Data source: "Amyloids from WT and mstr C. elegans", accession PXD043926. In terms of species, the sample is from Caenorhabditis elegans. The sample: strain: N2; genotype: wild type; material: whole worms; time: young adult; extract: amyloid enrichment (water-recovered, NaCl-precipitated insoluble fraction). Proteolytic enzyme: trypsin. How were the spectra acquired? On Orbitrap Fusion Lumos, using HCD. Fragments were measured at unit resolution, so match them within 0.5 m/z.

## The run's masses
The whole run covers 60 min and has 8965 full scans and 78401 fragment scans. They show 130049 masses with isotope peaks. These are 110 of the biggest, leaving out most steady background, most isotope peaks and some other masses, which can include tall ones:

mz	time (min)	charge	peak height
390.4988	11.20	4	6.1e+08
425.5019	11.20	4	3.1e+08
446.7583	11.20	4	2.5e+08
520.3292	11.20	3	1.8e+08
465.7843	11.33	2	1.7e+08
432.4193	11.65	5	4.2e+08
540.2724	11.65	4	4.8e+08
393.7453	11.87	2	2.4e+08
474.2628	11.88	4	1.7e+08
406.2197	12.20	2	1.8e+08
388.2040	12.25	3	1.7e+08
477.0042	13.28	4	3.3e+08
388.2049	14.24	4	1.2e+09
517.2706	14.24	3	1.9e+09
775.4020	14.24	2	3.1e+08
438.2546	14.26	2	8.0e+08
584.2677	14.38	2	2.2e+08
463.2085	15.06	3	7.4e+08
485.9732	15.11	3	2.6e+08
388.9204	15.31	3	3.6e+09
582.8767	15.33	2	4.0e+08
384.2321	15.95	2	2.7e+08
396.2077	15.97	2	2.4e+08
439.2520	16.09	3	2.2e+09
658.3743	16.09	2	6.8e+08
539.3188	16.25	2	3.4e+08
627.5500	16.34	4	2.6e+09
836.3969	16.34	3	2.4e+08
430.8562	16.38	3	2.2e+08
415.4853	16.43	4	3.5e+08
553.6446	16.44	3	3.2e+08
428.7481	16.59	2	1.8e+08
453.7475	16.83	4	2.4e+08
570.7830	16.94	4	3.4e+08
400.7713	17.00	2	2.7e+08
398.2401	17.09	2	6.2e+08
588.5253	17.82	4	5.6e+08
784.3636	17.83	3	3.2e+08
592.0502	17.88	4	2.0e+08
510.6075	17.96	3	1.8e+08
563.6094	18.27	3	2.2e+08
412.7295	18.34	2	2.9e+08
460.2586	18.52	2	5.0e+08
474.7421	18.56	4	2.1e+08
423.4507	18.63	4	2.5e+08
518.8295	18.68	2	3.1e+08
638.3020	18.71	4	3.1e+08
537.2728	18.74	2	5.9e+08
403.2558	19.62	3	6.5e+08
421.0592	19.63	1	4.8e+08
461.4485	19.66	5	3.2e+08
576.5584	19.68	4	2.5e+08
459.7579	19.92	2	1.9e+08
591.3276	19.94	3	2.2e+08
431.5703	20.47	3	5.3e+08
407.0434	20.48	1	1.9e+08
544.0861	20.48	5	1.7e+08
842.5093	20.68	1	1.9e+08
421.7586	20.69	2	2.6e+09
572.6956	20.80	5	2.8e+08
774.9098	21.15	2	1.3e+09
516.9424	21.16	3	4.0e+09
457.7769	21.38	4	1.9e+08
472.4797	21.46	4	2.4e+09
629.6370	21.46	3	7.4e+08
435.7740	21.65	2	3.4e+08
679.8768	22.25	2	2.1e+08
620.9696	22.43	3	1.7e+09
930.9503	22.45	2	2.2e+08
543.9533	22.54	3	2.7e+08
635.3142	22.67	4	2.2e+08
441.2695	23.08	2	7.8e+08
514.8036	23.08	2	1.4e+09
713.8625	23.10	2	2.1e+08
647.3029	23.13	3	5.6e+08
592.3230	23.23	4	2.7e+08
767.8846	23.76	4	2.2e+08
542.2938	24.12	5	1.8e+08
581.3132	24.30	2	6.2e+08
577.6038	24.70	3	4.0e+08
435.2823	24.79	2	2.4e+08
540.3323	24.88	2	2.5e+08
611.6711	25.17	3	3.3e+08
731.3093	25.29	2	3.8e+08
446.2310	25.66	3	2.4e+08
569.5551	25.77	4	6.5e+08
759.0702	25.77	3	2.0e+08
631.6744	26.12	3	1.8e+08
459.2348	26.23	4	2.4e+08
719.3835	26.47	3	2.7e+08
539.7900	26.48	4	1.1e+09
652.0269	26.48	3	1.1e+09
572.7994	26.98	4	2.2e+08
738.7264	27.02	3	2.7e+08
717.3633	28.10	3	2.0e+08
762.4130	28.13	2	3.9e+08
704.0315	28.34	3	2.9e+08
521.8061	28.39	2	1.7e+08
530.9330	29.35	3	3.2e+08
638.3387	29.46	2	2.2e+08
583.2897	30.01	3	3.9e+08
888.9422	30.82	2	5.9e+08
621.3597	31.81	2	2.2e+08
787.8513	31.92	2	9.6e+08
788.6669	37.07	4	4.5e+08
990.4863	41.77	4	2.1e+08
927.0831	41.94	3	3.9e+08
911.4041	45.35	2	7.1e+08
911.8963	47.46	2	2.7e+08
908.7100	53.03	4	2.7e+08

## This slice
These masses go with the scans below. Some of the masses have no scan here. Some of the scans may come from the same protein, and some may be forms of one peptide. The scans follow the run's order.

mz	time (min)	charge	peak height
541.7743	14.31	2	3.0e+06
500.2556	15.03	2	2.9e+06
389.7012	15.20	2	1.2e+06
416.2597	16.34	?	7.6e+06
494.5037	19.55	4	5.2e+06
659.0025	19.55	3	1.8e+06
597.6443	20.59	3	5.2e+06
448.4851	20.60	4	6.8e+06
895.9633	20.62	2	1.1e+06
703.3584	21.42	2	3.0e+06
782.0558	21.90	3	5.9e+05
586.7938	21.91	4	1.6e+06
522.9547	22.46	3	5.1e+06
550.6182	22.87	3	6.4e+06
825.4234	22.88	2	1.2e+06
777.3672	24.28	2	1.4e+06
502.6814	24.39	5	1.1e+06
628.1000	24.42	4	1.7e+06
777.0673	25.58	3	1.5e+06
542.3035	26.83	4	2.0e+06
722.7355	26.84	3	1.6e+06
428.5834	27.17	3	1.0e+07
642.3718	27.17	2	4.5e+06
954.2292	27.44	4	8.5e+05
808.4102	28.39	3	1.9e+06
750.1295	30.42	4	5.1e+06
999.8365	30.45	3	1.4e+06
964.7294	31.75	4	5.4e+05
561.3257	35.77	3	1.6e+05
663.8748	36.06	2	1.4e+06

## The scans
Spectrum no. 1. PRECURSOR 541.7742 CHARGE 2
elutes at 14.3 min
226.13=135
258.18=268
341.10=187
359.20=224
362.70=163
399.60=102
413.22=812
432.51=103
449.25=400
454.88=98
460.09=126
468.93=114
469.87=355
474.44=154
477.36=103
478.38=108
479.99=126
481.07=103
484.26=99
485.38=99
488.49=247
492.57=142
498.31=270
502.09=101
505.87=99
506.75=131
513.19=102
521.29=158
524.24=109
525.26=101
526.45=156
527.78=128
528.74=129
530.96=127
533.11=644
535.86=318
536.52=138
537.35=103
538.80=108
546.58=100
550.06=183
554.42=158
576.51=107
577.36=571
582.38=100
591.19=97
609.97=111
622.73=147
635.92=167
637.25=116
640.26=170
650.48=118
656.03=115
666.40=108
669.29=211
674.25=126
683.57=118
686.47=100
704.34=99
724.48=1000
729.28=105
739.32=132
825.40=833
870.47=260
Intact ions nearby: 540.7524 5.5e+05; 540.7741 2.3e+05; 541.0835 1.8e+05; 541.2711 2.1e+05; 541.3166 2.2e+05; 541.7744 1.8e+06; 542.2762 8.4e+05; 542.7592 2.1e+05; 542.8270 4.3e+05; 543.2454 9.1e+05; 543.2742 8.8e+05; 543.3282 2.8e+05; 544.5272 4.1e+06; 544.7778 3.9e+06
Potential peptides:
1. SGLTFKC[Carbamidomethyl]NR	confident, 99%
Source protein: DUF1525 domain-containing protein (d1054.10, Q18943)
Peak identities: b3+ at 258.18, b4+ at 359.20, y5++ at 362.70, y6++ at 413.22, y3+ at 449.25, y7++ at 469.87, y8++ at 498.31, p-H2O++ at 533.11, y4+ at 577.36, y5+ at 724.48, y6+ at 825.40

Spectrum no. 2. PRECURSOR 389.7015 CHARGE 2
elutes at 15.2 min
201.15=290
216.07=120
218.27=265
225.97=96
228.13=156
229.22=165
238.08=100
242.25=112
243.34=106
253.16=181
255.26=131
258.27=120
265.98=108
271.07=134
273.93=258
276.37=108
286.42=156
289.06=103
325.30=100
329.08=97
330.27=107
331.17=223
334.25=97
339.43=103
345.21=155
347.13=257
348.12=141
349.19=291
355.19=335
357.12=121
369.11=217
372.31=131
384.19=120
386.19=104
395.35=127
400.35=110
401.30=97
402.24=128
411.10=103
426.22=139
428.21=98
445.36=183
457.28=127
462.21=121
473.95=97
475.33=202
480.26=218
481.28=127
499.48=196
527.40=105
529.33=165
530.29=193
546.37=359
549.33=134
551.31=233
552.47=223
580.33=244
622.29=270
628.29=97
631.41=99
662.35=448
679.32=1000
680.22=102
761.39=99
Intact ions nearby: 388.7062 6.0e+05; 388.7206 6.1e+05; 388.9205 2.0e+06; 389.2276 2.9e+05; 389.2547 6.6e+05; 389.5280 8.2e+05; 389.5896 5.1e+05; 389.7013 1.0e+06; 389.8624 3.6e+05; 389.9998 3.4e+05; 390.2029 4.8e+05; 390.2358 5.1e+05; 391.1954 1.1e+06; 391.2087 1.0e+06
Potential peptides:
1. VGAAMMAK	fairly confident, 95%
Source protein: hydroxymethylglutaryl-CoA lyase (CELE_Y71G12B.10, Q95XN1)
Peak identities: y2-NH3+ at 201.15, y2+ at 218.27, b3+ at 228.13, y3-H2O+ at 331.17, y3+ at 349.19, y4+ at 480.26, y5+ at 551.31, y6+ at 622.29, y7+ at 679.32, y7+ iso1 at 680.22

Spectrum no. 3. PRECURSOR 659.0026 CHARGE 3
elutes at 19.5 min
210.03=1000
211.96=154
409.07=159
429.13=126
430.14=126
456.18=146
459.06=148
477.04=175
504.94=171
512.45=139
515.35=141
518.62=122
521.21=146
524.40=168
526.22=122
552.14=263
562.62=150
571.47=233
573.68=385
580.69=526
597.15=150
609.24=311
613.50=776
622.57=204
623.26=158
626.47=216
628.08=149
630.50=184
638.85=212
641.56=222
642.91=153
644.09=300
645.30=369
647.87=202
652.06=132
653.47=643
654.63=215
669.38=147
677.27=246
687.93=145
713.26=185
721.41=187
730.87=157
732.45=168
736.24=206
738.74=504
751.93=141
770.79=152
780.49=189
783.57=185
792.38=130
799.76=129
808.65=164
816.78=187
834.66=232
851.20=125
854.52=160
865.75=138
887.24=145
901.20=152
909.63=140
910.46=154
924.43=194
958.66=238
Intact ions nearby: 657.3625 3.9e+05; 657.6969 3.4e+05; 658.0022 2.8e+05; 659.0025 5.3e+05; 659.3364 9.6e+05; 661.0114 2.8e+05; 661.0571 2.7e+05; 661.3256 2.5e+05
Potential peptides:
1. RHDRYEAVNLVTGSMAR	confident, 99%
Source protein: DUF1525 domain-containing protein (d1054.10, Q18943)
Peak identities: y5+ at 521.21, y10++ at 524.40, b9++ at 571.47, y6+ at 622.57, b10++ at 628.08, p-H2O+++ at 653.47, y7+ at 721.41, y8+ at 834.66, b15++ at 865.75, b16++ or y16-H2O++ at 901.20

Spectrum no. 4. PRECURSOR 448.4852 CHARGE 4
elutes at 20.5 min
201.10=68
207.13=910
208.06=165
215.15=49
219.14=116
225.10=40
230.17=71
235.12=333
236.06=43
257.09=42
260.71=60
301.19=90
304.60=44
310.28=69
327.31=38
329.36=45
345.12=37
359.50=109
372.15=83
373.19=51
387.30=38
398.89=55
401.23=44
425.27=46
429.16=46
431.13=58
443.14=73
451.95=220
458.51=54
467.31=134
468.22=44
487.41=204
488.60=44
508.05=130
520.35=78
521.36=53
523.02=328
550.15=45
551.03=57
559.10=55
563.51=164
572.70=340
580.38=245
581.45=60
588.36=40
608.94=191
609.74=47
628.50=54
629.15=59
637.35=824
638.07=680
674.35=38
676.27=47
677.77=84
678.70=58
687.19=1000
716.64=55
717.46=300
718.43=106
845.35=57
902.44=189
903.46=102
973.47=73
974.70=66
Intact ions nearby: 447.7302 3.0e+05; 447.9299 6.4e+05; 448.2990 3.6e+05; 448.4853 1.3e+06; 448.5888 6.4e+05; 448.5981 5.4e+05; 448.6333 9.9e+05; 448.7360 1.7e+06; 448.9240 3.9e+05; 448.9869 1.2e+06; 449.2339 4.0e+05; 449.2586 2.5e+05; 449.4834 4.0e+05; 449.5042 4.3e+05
Potential peptides:
1. AISFVGGDAAGKHIYER	confident, 99%
Source protein: Probable methylmalonate-semialdehyde/malonate-semialdehyde dehydrogenase [acylating], mitochondrial (alh-8, P52713)
Peak identities: y5++ at 359.50, y7++ at 451.95, y3+ at 467.31, y3+ iso1 at 468.22, y8++ at 487.41, y9++ at 523.02, y4+ at 580.38, y4+ iso1 at 581.45, y11++ at 608.94, y12++ at 637.35, y13++ at 687.19, y5+ at 717.46, y5+ iso1 at 718.43, y7+ at 902.44, y7+ iso1 at 903.46, y8+ at 973.47

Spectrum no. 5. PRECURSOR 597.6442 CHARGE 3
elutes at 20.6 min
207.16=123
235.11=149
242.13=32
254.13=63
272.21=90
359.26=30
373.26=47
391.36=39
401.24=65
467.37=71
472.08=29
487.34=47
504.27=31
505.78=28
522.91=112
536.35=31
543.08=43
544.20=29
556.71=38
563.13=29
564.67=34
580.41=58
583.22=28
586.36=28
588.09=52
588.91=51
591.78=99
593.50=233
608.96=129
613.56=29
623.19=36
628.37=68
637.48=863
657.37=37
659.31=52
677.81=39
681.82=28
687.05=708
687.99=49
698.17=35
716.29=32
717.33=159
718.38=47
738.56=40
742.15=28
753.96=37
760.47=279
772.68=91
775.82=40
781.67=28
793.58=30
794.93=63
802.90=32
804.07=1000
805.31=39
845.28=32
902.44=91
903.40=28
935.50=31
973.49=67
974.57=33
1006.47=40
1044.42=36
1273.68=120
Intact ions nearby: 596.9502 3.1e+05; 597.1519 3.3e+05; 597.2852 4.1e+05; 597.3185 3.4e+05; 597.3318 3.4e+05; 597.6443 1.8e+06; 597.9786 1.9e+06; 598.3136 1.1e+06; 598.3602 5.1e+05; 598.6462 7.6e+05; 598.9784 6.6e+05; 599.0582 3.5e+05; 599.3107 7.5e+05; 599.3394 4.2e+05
Same neutral mass as scan 4, in a different charge state and at about the same time. Shared peaks include scan 4's y5+, y7+, y8+, y8++, y9++, y11++, y12++ and y13++.
Potential peptides:
1. AISFVGGDAAGKHIYER	confident, 99%
Source protein: Probable methylmalonate-semialdehyde/malonate-semialdehyde dehydrogenase [acylating], mitochondrial (alh-8, P52713)
Peak identities: b3-H2O+ at 254.13, b3+ at 272.21, y3+ at 467.37, y8++ at 487.34, y9++ at 522.91, p-H2O+++ at 591.78, y11++ at 608.96, y12++ at 637.48, y13++ at 687.05, y5+ at 717.33, y5+ iso1 at 718.38, y14++ at 760.47, y15++ at 804.07, y7+ at 902.44, y7+ iso1 at 903.40, y8+ at 973.49, y8+ iso1 at 974.57, y12+ at 1273.68

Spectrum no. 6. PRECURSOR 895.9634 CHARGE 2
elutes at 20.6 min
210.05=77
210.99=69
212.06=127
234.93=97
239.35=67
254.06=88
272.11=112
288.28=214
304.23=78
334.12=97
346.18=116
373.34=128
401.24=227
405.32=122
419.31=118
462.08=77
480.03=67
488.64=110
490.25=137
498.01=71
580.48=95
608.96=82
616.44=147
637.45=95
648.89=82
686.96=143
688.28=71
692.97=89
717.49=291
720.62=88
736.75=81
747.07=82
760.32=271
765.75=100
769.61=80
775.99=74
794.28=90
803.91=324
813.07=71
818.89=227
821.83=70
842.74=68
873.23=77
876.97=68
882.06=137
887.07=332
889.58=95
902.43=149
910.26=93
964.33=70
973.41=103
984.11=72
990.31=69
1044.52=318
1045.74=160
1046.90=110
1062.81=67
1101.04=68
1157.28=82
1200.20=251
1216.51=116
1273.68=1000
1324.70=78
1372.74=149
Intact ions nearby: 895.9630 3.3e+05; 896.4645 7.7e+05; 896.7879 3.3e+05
The same neutral mass as scan 4, in a different charge state and at about the same time. Recurring here: scan 4's y5+, y7+, y8+, y11++, y12++ and y13++.
Potential peptides:
1. AISFVGGDAAGKHIYER	confident, 99%
Source protein: Probable methylmalonate-semialdehyde/malonate-semialdehyde dehydrogenase [acylating], mitochondrial (alh-8, P52713)
Peak identities: b3-H2O+ at 254.06, b3+ at 272.11, y2+ at 304.23, b4-H2O+ at 401.24, b4+ at 419.31, a5+ at 490.25, y4+ or y10++ at 580.48, y11++ at 608.96, y12++ at 637.45, y13++ at 686.96, y5+ at 717.49, y15++ at 803.91, p-H2O++ at 887.07, b10+ at 889.58, y7+ at 902.43, y8+ at 973.41, y9+ at 1044.52, y11+ at 1216.51, y12+ at 1273.68, b14+ at 1324.70, y13+ at 1372.74

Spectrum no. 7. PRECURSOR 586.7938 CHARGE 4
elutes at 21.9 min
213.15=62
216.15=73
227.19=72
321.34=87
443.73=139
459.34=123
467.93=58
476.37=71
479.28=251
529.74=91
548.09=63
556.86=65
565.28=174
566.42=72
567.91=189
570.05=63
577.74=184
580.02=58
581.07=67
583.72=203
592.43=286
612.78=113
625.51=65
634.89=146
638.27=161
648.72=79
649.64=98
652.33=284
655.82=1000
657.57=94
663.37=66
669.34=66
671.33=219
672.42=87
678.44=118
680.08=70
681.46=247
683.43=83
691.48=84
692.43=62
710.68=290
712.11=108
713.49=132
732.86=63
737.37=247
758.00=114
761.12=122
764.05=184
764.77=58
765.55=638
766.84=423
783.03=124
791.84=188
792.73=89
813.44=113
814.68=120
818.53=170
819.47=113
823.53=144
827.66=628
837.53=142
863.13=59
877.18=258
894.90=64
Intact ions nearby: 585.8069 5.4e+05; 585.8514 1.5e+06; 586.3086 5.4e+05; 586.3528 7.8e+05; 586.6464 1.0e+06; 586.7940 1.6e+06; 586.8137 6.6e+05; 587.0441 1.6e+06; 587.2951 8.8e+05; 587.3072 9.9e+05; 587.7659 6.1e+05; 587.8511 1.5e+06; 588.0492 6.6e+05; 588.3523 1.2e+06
Potential peptides:
1. SRGASPDFTQTRDYAVLSASSK	confident, 99%
Source protein: DUF1525 domain-containing protein (d1054.10, Q18943)
Peak identities: b2-NH3+ at 227.19, y3+ at 321.34, b5+ at 459.34, y5+ at 479.28, y6+ at 592.43, y12++ at 649.64, b7+ at 671.33, b7+ iso1 at 672.42, y7+ at 691.48, b13++ at 710.68, y13++ at 713.49, y14++ at 764.05, b14-H2O++ at 783.03, b14++ at 791.84, b8+ at 818.53, b8+ iso1 at 819.47, b15++ at 827.66, y15++ at 837.53, b16++ at 877.18, y16++ at 894.90

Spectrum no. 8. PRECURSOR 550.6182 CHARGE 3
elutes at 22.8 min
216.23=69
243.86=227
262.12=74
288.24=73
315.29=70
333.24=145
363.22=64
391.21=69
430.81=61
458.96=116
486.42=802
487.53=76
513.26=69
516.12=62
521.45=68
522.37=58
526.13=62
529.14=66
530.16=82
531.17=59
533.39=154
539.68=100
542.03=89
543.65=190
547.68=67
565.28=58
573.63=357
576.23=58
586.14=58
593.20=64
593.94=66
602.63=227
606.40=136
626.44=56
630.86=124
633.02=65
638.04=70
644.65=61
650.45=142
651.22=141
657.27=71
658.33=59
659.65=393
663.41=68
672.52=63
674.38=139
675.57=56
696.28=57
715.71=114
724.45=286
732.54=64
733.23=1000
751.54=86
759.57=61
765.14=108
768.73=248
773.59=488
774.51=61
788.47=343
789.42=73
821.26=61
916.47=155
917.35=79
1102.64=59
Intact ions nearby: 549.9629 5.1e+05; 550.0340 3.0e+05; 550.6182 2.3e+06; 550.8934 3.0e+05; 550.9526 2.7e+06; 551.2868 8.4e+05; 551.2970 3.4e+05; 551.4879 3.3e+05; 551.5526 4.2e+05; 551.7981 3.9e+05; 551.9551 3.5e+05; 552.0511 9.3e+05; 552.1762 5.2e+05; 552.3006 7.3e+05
Potential peptides:
1. NAFNTWKNTSPLTR	confident, 99%
Source protein: Probable methylmalonate-semialdehyde/malonate-semialdehyde dehydrogenase [acylating], mitochondrial (alh-8, P52713)
Peak identities: y4++ at 243.86, b3-H2O+ at 315.29, b3+ at 333.24, y8++ at 458.96, y4+ at 486.42, y4+ iso1 at 487.53, b5-H2O+ or b9-H2O++ at 530.16, b9++ at 539.68, y5+ at 573.63, y10++ at 602.63, y11-H2O++ at 650.45, y11++ at 659.65, y6+ at 674.38, y6+ iso1 at 675.57, y12++ at 733.23, y13++ at 768.73, y7+ at 788.47, y7+ iso1 at 789.42, y8+ at 916.47, y8+ iso1 at 917.35, y9+ at 1102.64

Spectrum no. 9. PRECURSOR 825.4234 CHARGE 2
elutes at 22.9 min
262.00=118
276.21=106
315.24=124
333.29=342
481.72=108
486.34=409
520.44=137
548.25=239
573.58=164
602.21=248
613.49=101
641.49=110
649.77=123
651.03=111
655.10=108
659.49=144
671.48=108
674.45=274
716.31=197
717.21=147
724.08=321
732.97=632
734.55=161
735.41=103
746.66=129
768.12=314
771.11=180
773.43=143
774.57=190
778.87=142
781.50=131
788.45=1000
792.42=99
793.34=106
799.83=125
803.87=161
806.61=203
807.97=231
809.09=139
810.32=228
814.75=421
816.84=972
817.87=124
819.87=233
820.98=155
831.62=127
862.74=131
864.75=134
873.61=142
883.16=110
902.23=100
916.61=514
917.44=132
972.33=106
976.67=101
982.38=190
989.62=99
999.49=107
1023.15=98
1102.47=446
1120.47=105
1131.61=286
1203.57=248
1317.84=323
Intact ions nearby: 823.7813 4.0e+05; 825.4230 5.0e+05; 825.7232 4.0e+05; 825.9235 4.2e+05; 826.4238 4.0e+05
The same neutral mass as scan 8, at another charge and at about the same time. Recurring here: that scan's y4+, y5+, y6+, y7+, y8+, y9+, y11++ and y12++.
Potential peptides:
1. NAFNTWKNTSPLTR	confident, 99%
Source protein: Probable methylmalonate-semialdehyde/malonate-semialdehyde dehydrogenase [acylating], mitochondrial (alh-8, P52713)
Peak identities: y2+ at 276.21, b3-H2O+ at 315.24, b3+ at 333.29, y4+ at 486.34, a5+ at 520.44, b5+ at 548.25, y5+ at 573.58, y11++ at 659.49, y6+ at 674.45, b6-H2O+ at 716.31, y12-H2O++ at 724.08, y12++ at 732.97, b6+ at 734.55, y7+ at 788.45, p-H2O++ at 816.84, y8+ at 916.61, y8+ iso1 at 917.44, b8+ at 976.67, y9+ at 1102.47, y10+ at 1203.57, y11+ at 1317.84

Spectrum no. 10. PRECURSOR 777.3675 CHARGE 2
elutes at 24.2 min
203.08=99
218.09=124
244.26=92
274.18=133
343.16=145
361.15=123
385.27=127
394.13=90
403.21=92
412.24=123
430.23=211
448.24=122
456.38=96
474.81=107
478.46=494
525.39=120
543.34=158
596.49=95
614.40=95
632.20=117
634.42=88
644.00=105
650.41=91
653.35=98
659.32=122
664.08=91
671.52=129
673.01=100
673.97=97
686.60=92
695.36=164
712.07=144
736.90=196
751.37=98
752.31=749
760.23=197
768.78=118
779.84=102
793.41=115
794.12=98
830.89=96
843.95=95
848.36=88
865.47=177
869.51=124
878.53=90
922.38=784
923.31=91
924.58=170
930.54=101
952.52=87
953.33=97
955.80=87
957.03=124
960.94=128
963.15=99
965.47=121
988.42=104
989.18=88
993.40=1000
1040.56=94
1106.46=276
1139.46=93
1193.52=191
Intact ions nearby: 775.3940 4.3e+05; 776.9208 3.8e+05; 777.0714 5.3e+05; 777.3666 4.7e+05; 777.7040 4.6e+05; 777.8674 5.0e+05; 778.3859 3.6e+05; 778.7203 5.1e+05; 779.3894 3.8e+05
Potential peptides:
1. SADSSIAGLGGC[Carbamidomethyl]PYAK	confident, 99%
Source protein: hydroxymethylglutaryl-CoA lyase (CELE_Y71G12B.10, Q95XN1)
Peak identities: y2+ at 218.09, b3+ at 274.18, b4-H2O+ at 343.16, b4+ at 361.15, b5-H2O+ at 430.23, b5+ at 448.24, y4+ at 478.46, b6-H2O+ at 543.34, b7-H2O+ at 614.40, b7+ at 632.20, y6+ at 695.36, y7+ at 752.31, y8-NH3+ at 848.36, y8+ at 865.47, y9+ at 922.38, y9+ iso1 at 923.31, y10+ at 993.40, y11+ at 1106.46, y12+ at 1193.52

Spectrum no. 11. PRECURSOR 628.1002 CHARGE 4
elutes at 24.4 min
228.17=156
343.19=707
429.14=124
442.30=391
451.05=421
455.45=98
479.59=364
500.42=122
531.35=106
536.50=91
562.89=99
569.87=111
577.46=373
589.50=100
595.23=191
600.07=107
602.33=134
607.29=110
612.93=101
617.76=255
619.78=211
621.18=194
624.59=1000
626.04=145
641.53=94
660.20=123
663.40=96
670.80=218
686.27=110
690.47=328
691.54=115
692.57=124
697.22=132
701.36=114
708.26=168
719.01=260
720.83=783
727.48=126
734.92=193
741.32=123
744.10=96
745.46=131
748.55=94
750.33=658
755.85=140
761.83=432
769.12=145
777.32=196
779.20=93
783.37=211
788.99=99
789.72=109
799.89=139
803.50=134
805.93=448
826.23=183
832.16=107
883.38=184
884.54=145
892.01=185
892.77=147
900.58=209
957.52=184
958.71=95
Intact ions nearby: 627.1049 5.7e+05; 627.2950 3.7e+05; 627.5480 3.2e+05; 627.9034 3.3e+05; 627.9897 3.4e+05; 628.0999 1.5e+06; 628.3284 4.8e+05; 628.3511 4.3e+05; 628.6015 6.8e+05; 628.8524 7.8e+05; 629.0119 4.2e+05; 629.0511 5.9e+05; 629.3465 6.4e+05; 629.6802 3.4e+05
Potential peptides:
1. NLKVNAGWKPDTDIGPLISKQSK	confident, 99%
Source protein: Probable methylmalonate-semialdehyde/malonate-semialdehyde dehydrogenase [acylating], mitochondrial (alh-8, P52713)
Peak identities: b2+ at 228.17, b8++ or b12+++ at 442.30, y8++ at 451.05, b4+ at 455.45, y9++ at 479.59, y5+ at 577.46, y6+ at 690.47, y6+ iso1 at 691.54, y13++ at 701.36, b13++ at 720.83, y14++ at 750.33, y21+++ at 761.83, y7+ at 803.50, b8+ at 883.38, y8+ at 900.58, y9+ at 957.52, y9+ iso1 at 958.71

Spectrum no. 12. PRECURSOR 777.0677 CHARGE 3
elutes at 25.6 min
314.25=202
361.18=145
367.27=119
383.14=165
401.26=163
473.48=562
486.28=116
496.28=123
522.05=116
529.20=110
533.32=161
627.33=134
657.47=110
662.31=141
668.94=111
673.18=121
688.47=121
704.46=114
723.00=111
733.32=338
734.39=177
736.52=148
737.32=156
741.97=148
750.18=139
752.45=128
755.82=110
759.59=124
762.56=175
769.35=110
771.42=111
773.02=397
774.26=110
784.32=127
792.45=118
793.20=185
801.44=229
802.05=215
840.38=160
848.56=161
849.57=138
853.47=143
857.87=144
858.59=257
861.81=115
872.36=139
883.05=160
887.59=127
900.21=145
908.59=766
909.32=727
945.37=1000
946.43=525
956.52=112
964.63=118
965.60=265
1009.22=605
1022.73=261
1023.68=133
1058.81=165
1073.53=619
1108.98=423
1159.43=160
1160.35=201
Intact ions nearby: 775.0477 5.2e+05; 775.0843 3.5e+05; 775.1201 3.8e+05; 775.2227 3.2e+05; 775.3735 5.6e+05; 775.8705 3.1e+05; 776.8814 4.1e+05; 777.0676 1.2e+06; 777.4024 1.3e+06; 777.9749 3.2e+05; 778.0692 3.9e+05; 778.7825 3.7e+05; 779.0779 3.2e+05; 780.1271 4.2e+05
Potential peptides:
1. LAESITIEQGKTLPDAEGDVSR	confident, 99%
Source protein: Probable methylmalonate-semialdehyde/malonate-semialdehyde dehydrogenase [acylating], mitochondrial (alh-8, P52713)
Peak identities: b3+ at 314.25, y3+ at 361.18, b4+ at 401.26, y9++ at 473.48, b5-H2O+ at 496.28, y5+ at 533.32, y6+ at 662.31, y7+ at 733.32, y7+ iso1 at 734.39, y14++ at 737.32, p-H2O+++ at 771.42, y15++ at 801.44, y8+ at 848.56, y17++ at 908.59, y9+ at 945.37, y9+ iso1 at 946.43, y20++ at 1073.53, y21++ at 1108.98, y11+ at 1159.43

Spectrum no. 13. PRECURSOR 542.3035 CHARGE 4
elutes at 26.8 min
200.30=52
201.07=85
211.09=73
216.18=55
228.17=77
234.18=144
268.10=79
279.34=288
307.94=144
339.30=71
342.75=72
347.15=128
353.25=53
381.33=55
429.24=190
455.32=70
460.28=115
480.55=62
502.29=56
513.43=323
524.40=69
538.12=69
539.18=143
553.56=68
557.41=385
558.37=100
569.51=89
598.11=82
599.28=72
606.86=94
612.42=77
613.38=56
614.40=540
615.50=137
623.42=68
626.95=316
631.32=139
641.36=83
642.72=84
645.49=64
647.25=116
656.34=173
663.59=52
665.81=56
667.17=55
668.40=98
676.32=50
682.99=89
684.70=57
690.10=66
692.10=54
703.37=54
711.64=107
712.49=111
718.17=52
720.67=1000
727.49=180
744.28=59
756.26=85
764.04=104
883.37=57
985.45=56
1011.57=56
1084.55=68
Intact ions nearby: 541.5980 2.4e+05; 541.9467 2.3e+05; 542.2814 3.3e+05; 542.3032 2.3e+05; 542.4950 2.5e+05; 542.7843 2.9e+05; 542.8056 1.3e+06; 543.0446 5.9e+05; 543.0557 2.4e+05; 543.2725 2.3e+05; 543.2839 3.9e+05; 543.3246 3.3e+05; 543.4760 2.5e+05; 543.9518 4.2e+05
Relative to scan 11, this peptide measures about 343.19 Da lighter. The peaks in common include scan 11's b2+, b4+, b8+ and b13++. Shifted by that mass, divided by the ion's charge: that scan's y5+ to 234.18 (y2+ here), y6+ to 347.15 (y3+ here), y7+ to 460.28 (y4+ here), y8+ to 557.41 (y5+ here), y8++ to 279.34 (y5++ here).
Potential peptides:
1. NLKVNAGWKPDTDIGPLISK	confident, 99%
Source protein: Probable methylmalonate-semialdehyde/malonate-semialdehyde dehydrogenase [acylating], mitochondrial (alh-8, P52713)
Peak identities: b2-NH3+ at 211.09, y2-H2O+ at 216.18, b2+ at 228.17, y2+ at 234.18, y5++ at 279.34, y6++ at 307.94, b3-NH3+ at 339.30, y3+ at 347.15, b4+ at 455.32, y4+ at 460.28, y5+ at 557.41, y5+ iso1 at 558.37, y6+ at 614.40, y6+ iso1 at 615.50, b6-NH3+ at 623.42, y12++ at 642.72, y18+++ at 647.25, b13++ at 720.67, y7+ at 727.49, y14++ at 764.04, b8+ at 883.37, b9+ at 1011.57

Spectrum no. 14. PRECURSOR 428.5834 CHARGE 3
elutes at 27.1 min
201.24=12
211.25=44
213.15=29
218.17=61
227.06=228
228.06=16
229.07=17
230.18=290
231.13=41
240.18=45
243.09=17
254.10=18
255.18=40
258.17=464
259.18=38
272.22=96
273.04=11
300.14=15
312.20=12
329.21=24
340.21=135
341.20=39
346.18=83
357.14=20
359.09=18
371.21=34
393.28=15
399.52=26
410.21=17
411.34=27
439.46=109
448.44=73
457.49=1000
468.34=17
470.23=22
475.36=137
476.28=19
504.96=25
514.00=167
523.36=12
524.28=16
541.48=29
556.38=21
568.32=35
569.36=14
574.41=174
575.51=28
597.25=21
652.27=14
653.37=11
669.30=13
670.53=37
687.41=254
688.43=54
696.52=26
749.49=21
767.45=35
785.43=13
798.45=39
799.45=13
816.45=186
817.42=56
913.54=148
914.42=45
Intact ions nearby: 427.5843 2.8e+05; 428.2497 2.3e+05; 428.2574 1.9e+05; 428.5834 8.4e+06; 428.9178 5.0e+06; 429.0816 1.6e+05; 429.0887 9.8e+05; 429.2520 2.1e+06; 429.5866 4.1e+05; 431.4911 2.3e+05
Potential peptides:
1. AWLPELVEKAK	confident, 99%
Source protein: Probable methylmalonate-semialdehyde/malonate-semialdehyde dehydrogenase [acylating], mitochondrial (alh-8, P52713)
Peak identities: y2+ at 218.17, a2+ at 230.18, b2-H2O+ at 240.18, b2+ at 258.17, y3-NH3+ at 329.21, y3+ at 346.18, b3+ at 371.21, y8++ at 457.49, y4+ at 475.36, y4+ iso1 at 476.28, y9++ at 514.00, y5-H2O+ at 556.38, y5+ at 574.41, y5+ iso1 at 575.51, b5+ at 597.25, y6+ at 687.41, y6+ iso1 at 688.43, y7-H2O+ at 798.45, y7-H2O+ iso1 at 799.45, y7+ at 816.45, y7+ iso1 at 817.42, y8+ at 913.54, y8+ iso1 at 914.42

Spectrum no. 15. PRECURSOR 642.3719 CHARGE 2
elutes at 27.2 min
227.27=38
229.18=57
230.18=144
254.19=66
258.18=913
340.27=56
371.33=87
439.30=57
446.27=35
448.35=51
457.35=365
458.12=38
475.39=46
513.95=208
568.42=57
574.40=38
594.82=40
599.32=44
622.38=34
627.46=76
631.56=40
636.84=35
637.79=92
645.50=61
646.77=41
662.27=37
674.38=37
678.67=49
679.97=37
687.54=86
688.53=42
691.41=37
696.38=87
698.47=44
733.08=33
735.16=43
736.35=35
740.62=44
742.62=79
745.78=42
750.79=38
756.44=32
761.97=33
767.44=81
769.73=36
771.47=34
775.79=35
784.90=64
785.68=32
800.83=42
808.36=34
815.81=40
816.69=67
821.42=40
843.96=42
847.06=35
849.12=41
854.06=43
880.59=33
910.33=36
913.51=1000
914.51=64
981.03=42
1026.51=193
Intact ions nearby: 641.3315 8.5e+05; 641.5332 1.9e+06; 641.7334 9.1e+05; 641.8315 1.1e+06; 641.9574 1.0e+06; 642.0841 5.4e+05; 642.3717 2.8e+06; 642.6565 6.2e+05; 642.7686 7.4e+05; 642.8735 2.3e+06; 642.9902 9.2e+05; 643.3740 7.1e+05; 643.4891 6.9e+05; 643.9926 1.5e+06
Same neutral mass as scan 14, at another charge and at about the same time. Shared peaks include scan 14's b2+, b3+, y4+, y5+, y6+, y8+, y8++ and y9++.
Potential peptides:
1. AWLPELVEKAK	confident, 99%
Source protein: Probable methylmalonate-semialdehyde/malonate-semialdehyde dehydrogenase [acylating], mitochondrial (alh-8, P52713)
Peak identities: a2+ at 230.18, b2+ at 258.18, b3+ at 371.33, y8++ at 457.35, y4+ at 475.39, y9++ at 513.95, y5+ at 574.40, y6+ at 687.54, y6+ iso1 at 688.53, y8+ at 913.51, y8+ iso1 at 914.51, y9+ at 1026.51

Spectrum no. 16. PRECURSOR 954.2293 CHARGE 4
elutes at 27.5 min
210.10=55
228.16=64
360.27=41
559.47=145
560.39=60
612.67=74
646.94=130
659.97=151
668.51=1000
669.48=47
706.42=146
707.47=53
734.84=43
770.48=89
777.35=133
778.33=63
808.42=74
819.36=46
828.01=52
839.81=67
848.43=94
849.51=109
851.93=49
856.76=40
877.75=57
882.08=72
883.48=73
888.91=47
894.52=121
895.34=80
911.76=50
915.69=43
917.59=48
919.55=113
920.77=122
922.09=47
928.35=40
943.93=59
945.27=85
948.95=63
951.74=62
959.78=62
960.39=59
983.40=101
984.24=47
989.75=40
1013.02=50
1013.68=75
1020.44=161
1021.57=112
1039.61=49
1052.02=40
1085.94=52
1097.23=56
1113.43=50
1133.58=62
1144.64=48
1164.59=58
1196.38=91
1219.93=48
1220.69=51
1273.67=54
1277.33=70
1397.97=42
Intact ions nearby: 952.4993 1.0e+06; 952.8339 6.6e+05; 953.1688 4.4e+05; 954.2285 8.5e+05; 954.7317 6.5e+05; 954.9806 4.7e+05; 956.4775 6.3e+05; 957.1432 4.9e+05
Potential peptides:
1. VQSNMGAKNHGVIMADANKEQTLNQLTAAAFGAAGQR at M+1	tentative, 45%
2. VQSNMGAKN[Deamidated]HGVIMADANKEQTLNQLTAAAFGAAGQR	doubtful, 25%
3. VQSN[Deamidated]MGAKNHGVIMADANKEQTLNQLTAAAFGAAGQR	doubtful, 15%
The 1 Da shift has two readings: isotope or deamidation.
Source protein: Probable methylmalonate-semialdehyde/malonate-semialdehyde dehydrogenase [acylating], mitochondrial (alh-8, P52713)
Peak identities (best match): b2-H2O+ at 210.10, b2+ at 228.16, y3+ at 360.27, y6+ at 559.47, b13-H2O++ at 659.97, b13++ at 668.51, y7+ at 706.42, y7+ iso1 at 707.47, y8+ at 777.35, y8+ iso1 at 778.33, y9+ at 848.43, b25+++ at 894.52, y10+ at 919.55, y11+ at 1020.44, y11+ iso1 at 1021.57, y12+ at 1133.58, y35+++ at 1196.38

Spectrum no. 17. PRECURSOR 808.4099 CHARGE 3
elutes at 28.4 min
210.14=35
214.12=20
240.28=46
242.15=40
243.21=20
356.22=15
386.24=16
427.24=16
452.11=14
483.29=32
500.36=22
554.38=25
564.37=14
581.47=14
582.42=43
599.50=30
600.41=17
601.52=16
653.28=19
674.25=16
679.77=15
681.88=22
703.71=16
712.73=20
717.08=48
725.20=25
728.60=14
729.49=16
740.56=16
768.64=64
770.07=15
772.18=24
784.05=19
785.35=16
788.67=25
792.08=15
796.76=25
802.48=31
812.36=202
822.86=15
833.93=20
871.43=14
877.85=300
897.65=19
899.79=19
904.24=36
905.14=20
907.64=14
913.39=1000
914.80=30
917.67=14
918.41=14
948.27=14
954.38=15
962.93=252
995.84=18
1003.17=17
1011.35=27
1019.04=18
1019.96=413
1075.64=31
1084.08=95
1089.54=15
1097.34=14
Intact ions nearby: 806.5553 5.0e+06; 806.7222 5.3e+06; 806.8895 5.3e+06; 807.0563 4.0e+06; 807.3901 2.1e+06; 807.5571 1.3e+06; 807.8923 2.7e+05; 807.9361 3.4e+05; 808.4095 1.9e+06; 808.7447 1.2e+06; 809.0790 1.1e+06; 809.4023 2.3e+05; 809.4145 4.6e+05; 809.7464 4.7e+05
Potential peptides:
1. GSLQNVAMSSSC[Carbamidomethyl]PRPISSLIYR	fairly confident, 90%
Source protein: Transmembrane protein 33 homolog (npp-25, Q9XWV0)
Peak identities: b3-H2O+ at 240.28, b5-NH3+ at 483.29, b5+ at 500.36, b6-NH3+ at 582.42, b6+ at 599.50, y12++ at 725.20, y13++ at 768.64, p-H2O+++ at 802.48, y14++ at 812.36, y15++ at 877.85, y16++ at 913.39, y17++ at 962.93, y18++ at 1019.96

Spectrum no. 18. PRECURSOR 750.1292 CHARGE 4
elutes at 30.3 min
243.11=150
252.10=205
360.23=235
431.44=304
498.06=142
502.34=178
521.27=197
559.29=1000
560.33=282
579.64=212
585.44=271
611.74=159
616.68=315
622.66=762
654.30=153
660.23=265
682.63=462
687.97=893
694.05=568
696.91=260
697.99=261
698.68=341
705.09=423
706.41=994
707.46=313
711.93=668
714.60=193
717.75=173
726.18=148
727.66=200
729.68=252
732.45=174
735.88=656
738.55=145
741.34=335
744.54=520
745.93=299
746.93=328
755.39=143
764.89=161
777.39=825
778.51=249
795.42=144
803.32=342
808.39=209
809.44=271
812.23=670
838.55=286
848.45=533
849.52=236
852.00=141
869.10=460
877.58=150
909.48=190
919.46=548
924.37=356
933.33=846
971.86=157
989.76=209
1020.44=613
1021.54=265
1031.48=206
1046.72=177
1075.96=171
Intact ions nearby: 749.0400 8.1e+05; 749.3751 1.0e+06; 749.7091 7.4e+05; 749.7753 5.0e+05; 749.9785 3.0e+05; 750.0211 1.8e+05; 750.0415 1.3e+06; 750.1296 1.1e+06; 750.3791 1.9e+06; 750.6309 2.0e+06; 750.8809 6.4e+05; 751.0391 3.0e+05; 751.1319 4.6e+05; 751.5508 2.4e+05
Potential peptides:
1. NHGVIMADANKEQTLNQLTAAAFGAAGQR	confident, 99%
Source protein: Probable methylmalonate-semialdehyde/malonate-semialdehyde dehydrogenase [acylating], mitochondrial (alh-8, P52713)
Peak identities: b2+ at 252.10, y3+ at 360.23, y5+ at 502.34, b5+ at 521.27, y6+ at 559.29, y6+ iso1 at 560.33, b13++ at 705.09, y7+ at 706.41, y7+ iso1 at 707.46, b21+++ at 741.34, p-H2O++++ at 745.93, b14++ at 755.39, y8+ at 777.39, y8+ iso1 at 778.51, y16++ at 795.42, b15++ at 812.23, y9+ at 848.45, y9+ iso1 at 849.52, b16++ at 869.10, b9+ at 909.48, y10+ at 919.46, b17++ at 933.33, b18++ at 989.76, y11+ at 1020.44, y11+ iso1 at 1021.54

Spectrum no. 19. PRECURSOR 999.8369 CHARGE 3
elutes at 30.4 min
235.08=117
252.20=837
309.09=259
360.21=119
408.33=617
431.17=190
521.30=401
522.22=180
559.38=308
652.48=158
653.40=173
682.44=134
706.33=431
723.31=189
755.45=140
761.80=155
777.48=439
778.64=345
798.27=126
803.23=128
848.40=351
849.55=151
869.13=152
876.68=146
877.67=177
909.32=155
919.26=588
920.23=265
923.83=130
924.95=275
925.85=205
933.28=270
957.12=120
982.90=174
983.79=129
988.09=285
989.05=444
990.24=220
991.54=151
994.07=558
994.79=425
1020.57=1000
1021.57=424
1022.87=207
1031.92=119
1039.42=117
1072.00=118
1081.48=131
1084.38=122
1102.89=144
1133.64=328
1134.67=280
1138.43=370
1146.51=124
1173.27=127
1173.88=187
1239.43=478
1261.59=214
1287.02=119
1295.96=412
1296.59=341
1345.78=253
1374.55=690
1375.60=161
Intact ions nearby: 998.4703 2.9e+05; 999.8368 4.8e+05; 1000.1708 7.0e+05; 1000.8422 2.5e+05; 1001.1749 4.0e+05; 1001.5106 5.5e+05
The same neutral mass as scan 18, in a different charge state and at about the same time. Shared peaks include scan 18's b17++, y3+, y6+, y7+, y8+, y9+, y10+ and y11+.
Potential peptides:
1. NHGVIMADANKEQTLNQLTAAAFGAAGQR	confident, 99%
Source protein: Probable methylmalonate-semialdehyde/malonate-semialdehyde dehydrogenase [acylating], mitochondrial (alh-8, P52713)
Peak identities: b2-NH3+ at 235.08, b2+ at 252.20, b3+ at 309.09, y3+ at 360.21, b4+ at 408.33, y4+ at 431.17, b5+ at 521.30, b5+ iso1 at 522.22, y6+ at 559.38, b6+ at 652.48, y7+ at 706.33, b7+ at 723.31, b14++ at 755.45, y8+ at 777.48, y9+ at 848.40, y9+ iso1 at 849.55, b16++ at 869.13, b9+ at 909.32, y10+ at 919.26, y10+ iso1 at 920.23, b17++ at 933.28, y19++ at 988.09, p-H2O+++ at 994.07, y11+ at 1020.57, y11+ iso1 at 1021.57, y12+ at 1133.64, y12+ iso1 at 1134.67, y22++ at 1138.43, b22++ at 1146.51, y23++ at 1173.88, y24++ at 1239.43, y13+ at 1261.59, y25++ at 1295.96

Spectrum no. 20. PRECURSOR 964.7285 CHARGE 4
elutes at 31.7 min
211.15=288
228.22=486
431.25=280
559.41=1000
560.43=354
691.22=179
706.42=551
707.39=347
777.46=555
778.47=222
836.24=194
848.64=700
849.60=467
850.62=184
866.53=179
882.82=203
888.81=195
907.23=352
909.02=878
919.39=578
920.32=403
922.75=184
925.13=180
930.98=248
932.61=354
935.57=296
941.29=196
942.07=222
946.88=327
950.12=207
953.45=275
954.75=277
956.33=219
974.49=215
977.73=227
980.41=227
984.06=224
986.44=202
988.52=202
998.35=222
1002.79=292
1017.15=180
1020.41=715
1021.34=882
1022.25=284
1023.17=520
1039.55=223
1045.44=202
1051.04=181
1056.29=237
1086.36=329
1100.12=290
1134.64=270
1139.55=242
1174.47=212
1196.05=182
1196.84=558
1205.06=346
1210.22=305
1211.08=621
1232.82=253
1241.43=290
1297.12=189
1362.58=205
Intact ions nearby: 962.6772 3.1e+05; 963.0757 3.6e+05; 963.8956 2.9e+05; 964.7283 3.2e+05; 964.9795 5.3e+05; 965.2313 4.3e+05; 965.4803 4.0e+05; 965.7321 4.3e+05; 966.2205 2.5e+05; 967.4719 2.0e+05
Potential peptides:
1. VQSNMGAK[Carbamyl]NHGVIMADANKEQTLNQLTAAAFGAAGQR	doubtful, 20%
2. VQSNMGAKNHGVIMADANK[Carbamyl]EQTLNQLTAAAFGAAGQR	doubtful, 15%
These differ only in where the modification sits.
Source protein: Probable methylmalonate-semialdehyde/malonate-semialdehyde dehydrogenase [acylating], mitochondrial (alh-8, P52713), if the peptide is right
Peak identities (best match): b2-NH3+ at 211.15, b2+ at 228.22, y4+ at 431.25, y6+ at 559.41, y6+ iso1 at 560.43, y7+ at 706.42, y8+ at 777.46, y8+ iso1 at 778.47, y9+ at 848.64, y9+ iso1 at 849.60, y10+ at 919.39, y10+ iso1 at 920.32, b18-H2O++ at 932.61, y19++ at 988.52, y11+ at 1020.41, y20++ at 1045.44, b30+++ or y30-H2O+++ at 1051.04, a11+ at 1139.55, b23++ at 1241.43, b25++ or b13-NH3+ at 1362.58

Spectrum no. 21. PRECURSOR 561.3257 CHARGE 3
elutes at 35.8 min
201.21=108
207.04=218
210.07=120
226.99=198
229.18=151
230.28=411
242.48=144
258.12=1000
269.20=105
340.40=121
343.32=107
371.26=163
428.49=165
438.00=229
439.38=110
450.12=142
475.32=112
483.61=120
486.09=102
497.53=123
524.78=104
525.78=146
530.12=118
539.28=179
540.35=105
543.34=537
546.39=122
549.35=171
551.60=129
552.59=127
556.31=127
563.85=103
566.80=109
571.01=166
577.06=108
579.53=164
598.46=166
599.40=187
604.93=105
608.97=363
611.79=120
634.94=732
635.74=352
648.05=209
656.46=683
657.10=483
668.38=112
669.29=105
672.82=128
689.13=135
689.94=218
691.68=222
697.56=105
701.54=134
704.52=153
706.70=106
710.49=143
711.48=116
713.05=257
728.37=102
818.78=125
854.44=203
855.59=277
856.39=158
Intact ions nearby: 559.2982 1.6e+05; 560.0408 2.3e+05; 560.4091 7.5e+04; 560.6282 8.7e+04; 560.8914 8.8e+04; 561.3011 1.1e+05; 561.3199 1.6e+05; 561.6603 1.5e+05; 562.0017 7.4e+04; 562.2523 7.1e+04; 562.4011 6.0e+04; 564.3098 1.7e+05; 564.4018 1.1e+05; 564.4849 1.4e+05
Potential peptides:
1. AWLPELVEK[Carbamyl]AKNLK	doubtful, 20%
2. AWLPELVEKAK[Carbamyl]NLK	doubtful, 15%
These differ only in where the modification sits.
Source protein: Probable methylmalonate-semialdehyde/malonate-semialdehyde dehydrogenase [acylating], mitochondrial (alh-8, P52713), if the peptide is right
Peak identities (best match): a2+ at 230.28, b2+ at 258.12, b3+ at 371.26, y9++ at 543.34, y11++ at 656.46, b6+ at 710.49, y12++ at 713.05

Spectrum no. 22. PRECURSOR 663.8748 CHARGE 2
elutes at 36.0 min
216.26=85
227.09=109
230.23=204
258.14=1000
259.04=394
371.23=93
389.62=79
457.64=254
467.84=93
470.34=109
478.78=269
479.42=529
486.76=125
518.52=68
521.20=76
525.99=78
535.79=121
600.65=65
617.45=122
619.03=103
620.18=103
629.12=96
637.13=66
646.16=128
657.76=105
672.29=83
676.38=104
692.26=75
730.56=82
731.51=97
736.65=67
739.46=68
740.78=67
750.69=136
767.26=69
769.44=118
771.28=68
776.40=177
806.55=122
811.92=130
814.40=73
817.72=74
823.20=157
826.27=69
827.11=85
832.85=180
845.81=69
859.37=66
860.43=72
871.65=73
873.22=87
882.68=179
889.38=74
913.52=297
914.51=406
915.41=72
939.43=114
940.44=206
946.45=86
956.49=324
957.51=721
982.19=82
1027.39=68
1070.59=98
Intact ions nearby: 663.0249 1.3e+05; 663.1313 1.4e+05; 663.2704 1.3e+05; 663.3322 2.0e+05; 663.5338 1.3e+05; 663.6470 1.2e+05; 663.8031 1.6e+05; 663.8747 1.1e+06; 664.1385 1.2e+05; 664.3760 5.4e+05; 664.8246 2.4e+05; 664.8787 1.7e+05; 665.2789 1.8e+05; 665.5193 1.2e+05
Against scan 15, this peptide measures about 43.01 Da heavier. Recurring here: that scan's b2+ and b3+. Moved by the same mass, divided by the ion's charge: that scan's y4+ to 518.52, y5+ to 617.45, y6+ to 730.56, y8+ to 956.49, y8++ to 478.78.
Potential peptides:
1. AWLPELVEK[Carbamyl]AK	leaning, 80%
2. AWLPELVEKAK[Carbamyl]	doubtful, 5%
These differ only in where the modification sits.
Source protein: Probable methylmalonate-semialdehyde/malonate-semialdehyde dehydrogenase [acylating], mitochondrial (alh-8, P52713)
Peak identities (best match): a2+ at 230.23, b2+ at 258.14, b3+ at 371.23, y8++ at 478.78, y4+ at 518.52, y5+ at 617.45, b6-H2O+ at 692.26, y6+ at 730.56, y7+ at 859.37, y8-NH3+ at 939.43, y8+ at 956.49

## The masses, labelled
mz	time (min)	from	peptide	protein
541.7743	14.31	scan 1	SGLTFKC[Carbamidomethyl]NR	DUF1525 domain-containing protein (Q18943)
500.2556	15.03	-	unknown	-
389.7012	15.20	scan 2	VGAAMMAK	hydroxymethylglutaryl-CoA lyase (Q95XN1)
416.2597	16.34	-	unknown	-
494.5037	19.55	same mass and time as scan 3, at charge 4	RHDRYEAVNLVTGSMAR	DUF1525 domain-containing protein (Q18943)
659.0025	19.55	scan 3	RHDRYEAVNLVTGSMAR	DUF1525 domain-containing protein (Q18943)
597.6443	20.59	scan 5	AISFVGGDAAGKHIYER	alh-8
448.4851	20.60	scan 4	AISFVGGDAAGKHIYER	alh-8
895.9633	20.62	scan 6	AISFVGGDAAGKHIYER	alh-8
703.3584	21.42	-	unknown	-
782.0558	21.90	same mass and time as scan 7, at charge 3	SRGASPDFTQTRDYAVLSASSK	DUF1525 domain-containing protein (Q18943)
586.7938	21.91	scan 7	SRGASPDFTQTRDYAVLSASSK	DUF1525 domain-containing protein (Q18943)
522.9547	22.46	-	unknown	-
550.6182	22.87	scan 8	NAFNTWKNTSPLTR	alh-8
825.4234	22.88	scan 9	NAFNTWKNTSPLTR	alh-8
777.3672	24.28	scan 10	SADSSIAGLGGC[Carbamidomethyl]PYAK	hydroxymethylglutaryl-CoA lyase (Q95XN1)
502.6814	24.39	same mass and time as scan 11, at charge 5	NLKVNAGWKPDTDIGPLISKQSK	alh-8
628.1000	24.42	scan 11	NLKVNAGWKPDTDIGPLISKQSK	alh-8
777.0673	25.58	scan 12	LAESITIEQGKTLPDAEGDVSR	alh-8
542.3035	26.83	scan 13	NLKVNAGWKPDTDIGPLISK	alh-8
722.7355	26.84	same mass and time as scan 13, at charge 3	NLKVNAGWKPDTDIGPLISK	alh-8
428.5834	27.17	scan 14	AWLPELVEKAK	alh-8
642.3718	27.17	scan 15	AWLPELVEKAK	alh-8
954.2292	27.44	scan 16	VQSNMGAKNHGVIMADANKEQTLNQLTAAAFGAAGQR at M+1 (uncertain)	alh-8
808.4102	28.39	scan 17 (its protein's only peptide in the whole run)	GSLQNVAMSSSC[Carbamidomethyl]PRPISSLIYR	npp-25 (rests on one peptide)
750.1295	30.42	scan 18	NHGVIMADANKEQTLNQLTAAAFGAAGQR	alh-8
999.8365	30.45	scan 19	NHGVIMADANKEQTLNQLTAAAFGAAGQR	alh-8
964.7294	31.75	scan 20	VQSNMGAK[Carbamyl]NHGVIMADANKEQTLNQLTAAAFGAAGQR (only a guess)	alh-8, if the peptide is right
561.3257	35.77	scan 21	AWLPELVEK[Carbamyl]AKNLK (only a guess)	alh-8, if the peptide is right
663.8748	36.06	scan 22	AWLPELVEK[Carbamyl]AK (site uncertain)	alh-8

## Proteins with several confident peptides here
- Scans 1, 3 and 7: 3 peptides of DUF1525 domain-containing protein (d1054.10, Q18943). These scans cover residues 107-154 of its 188 residues.
- Scans 2 and 10: 2 peptides of hydroxymethylglutaryl-CoA lyase (CELE_Y71G12B.10, Q95XN1). These scans cover residues 242-257 and 305-312 of its 318 residues.
- Scans 4, 5, 6, 8, 9, 11, 12, 13, 14, 15, 16, 18, 19 and 22: 8 peptides of Probable methylmalonate-semialdehyde/malonate-semialdehyde dehydrogenase [acylating], mitochondrial (alh-8, P52713). These scans cover residues 78-91, 109-130, 246-262, 270-306 and 321-354 of its 523 residues. Scans 20 and 21 may belong here too.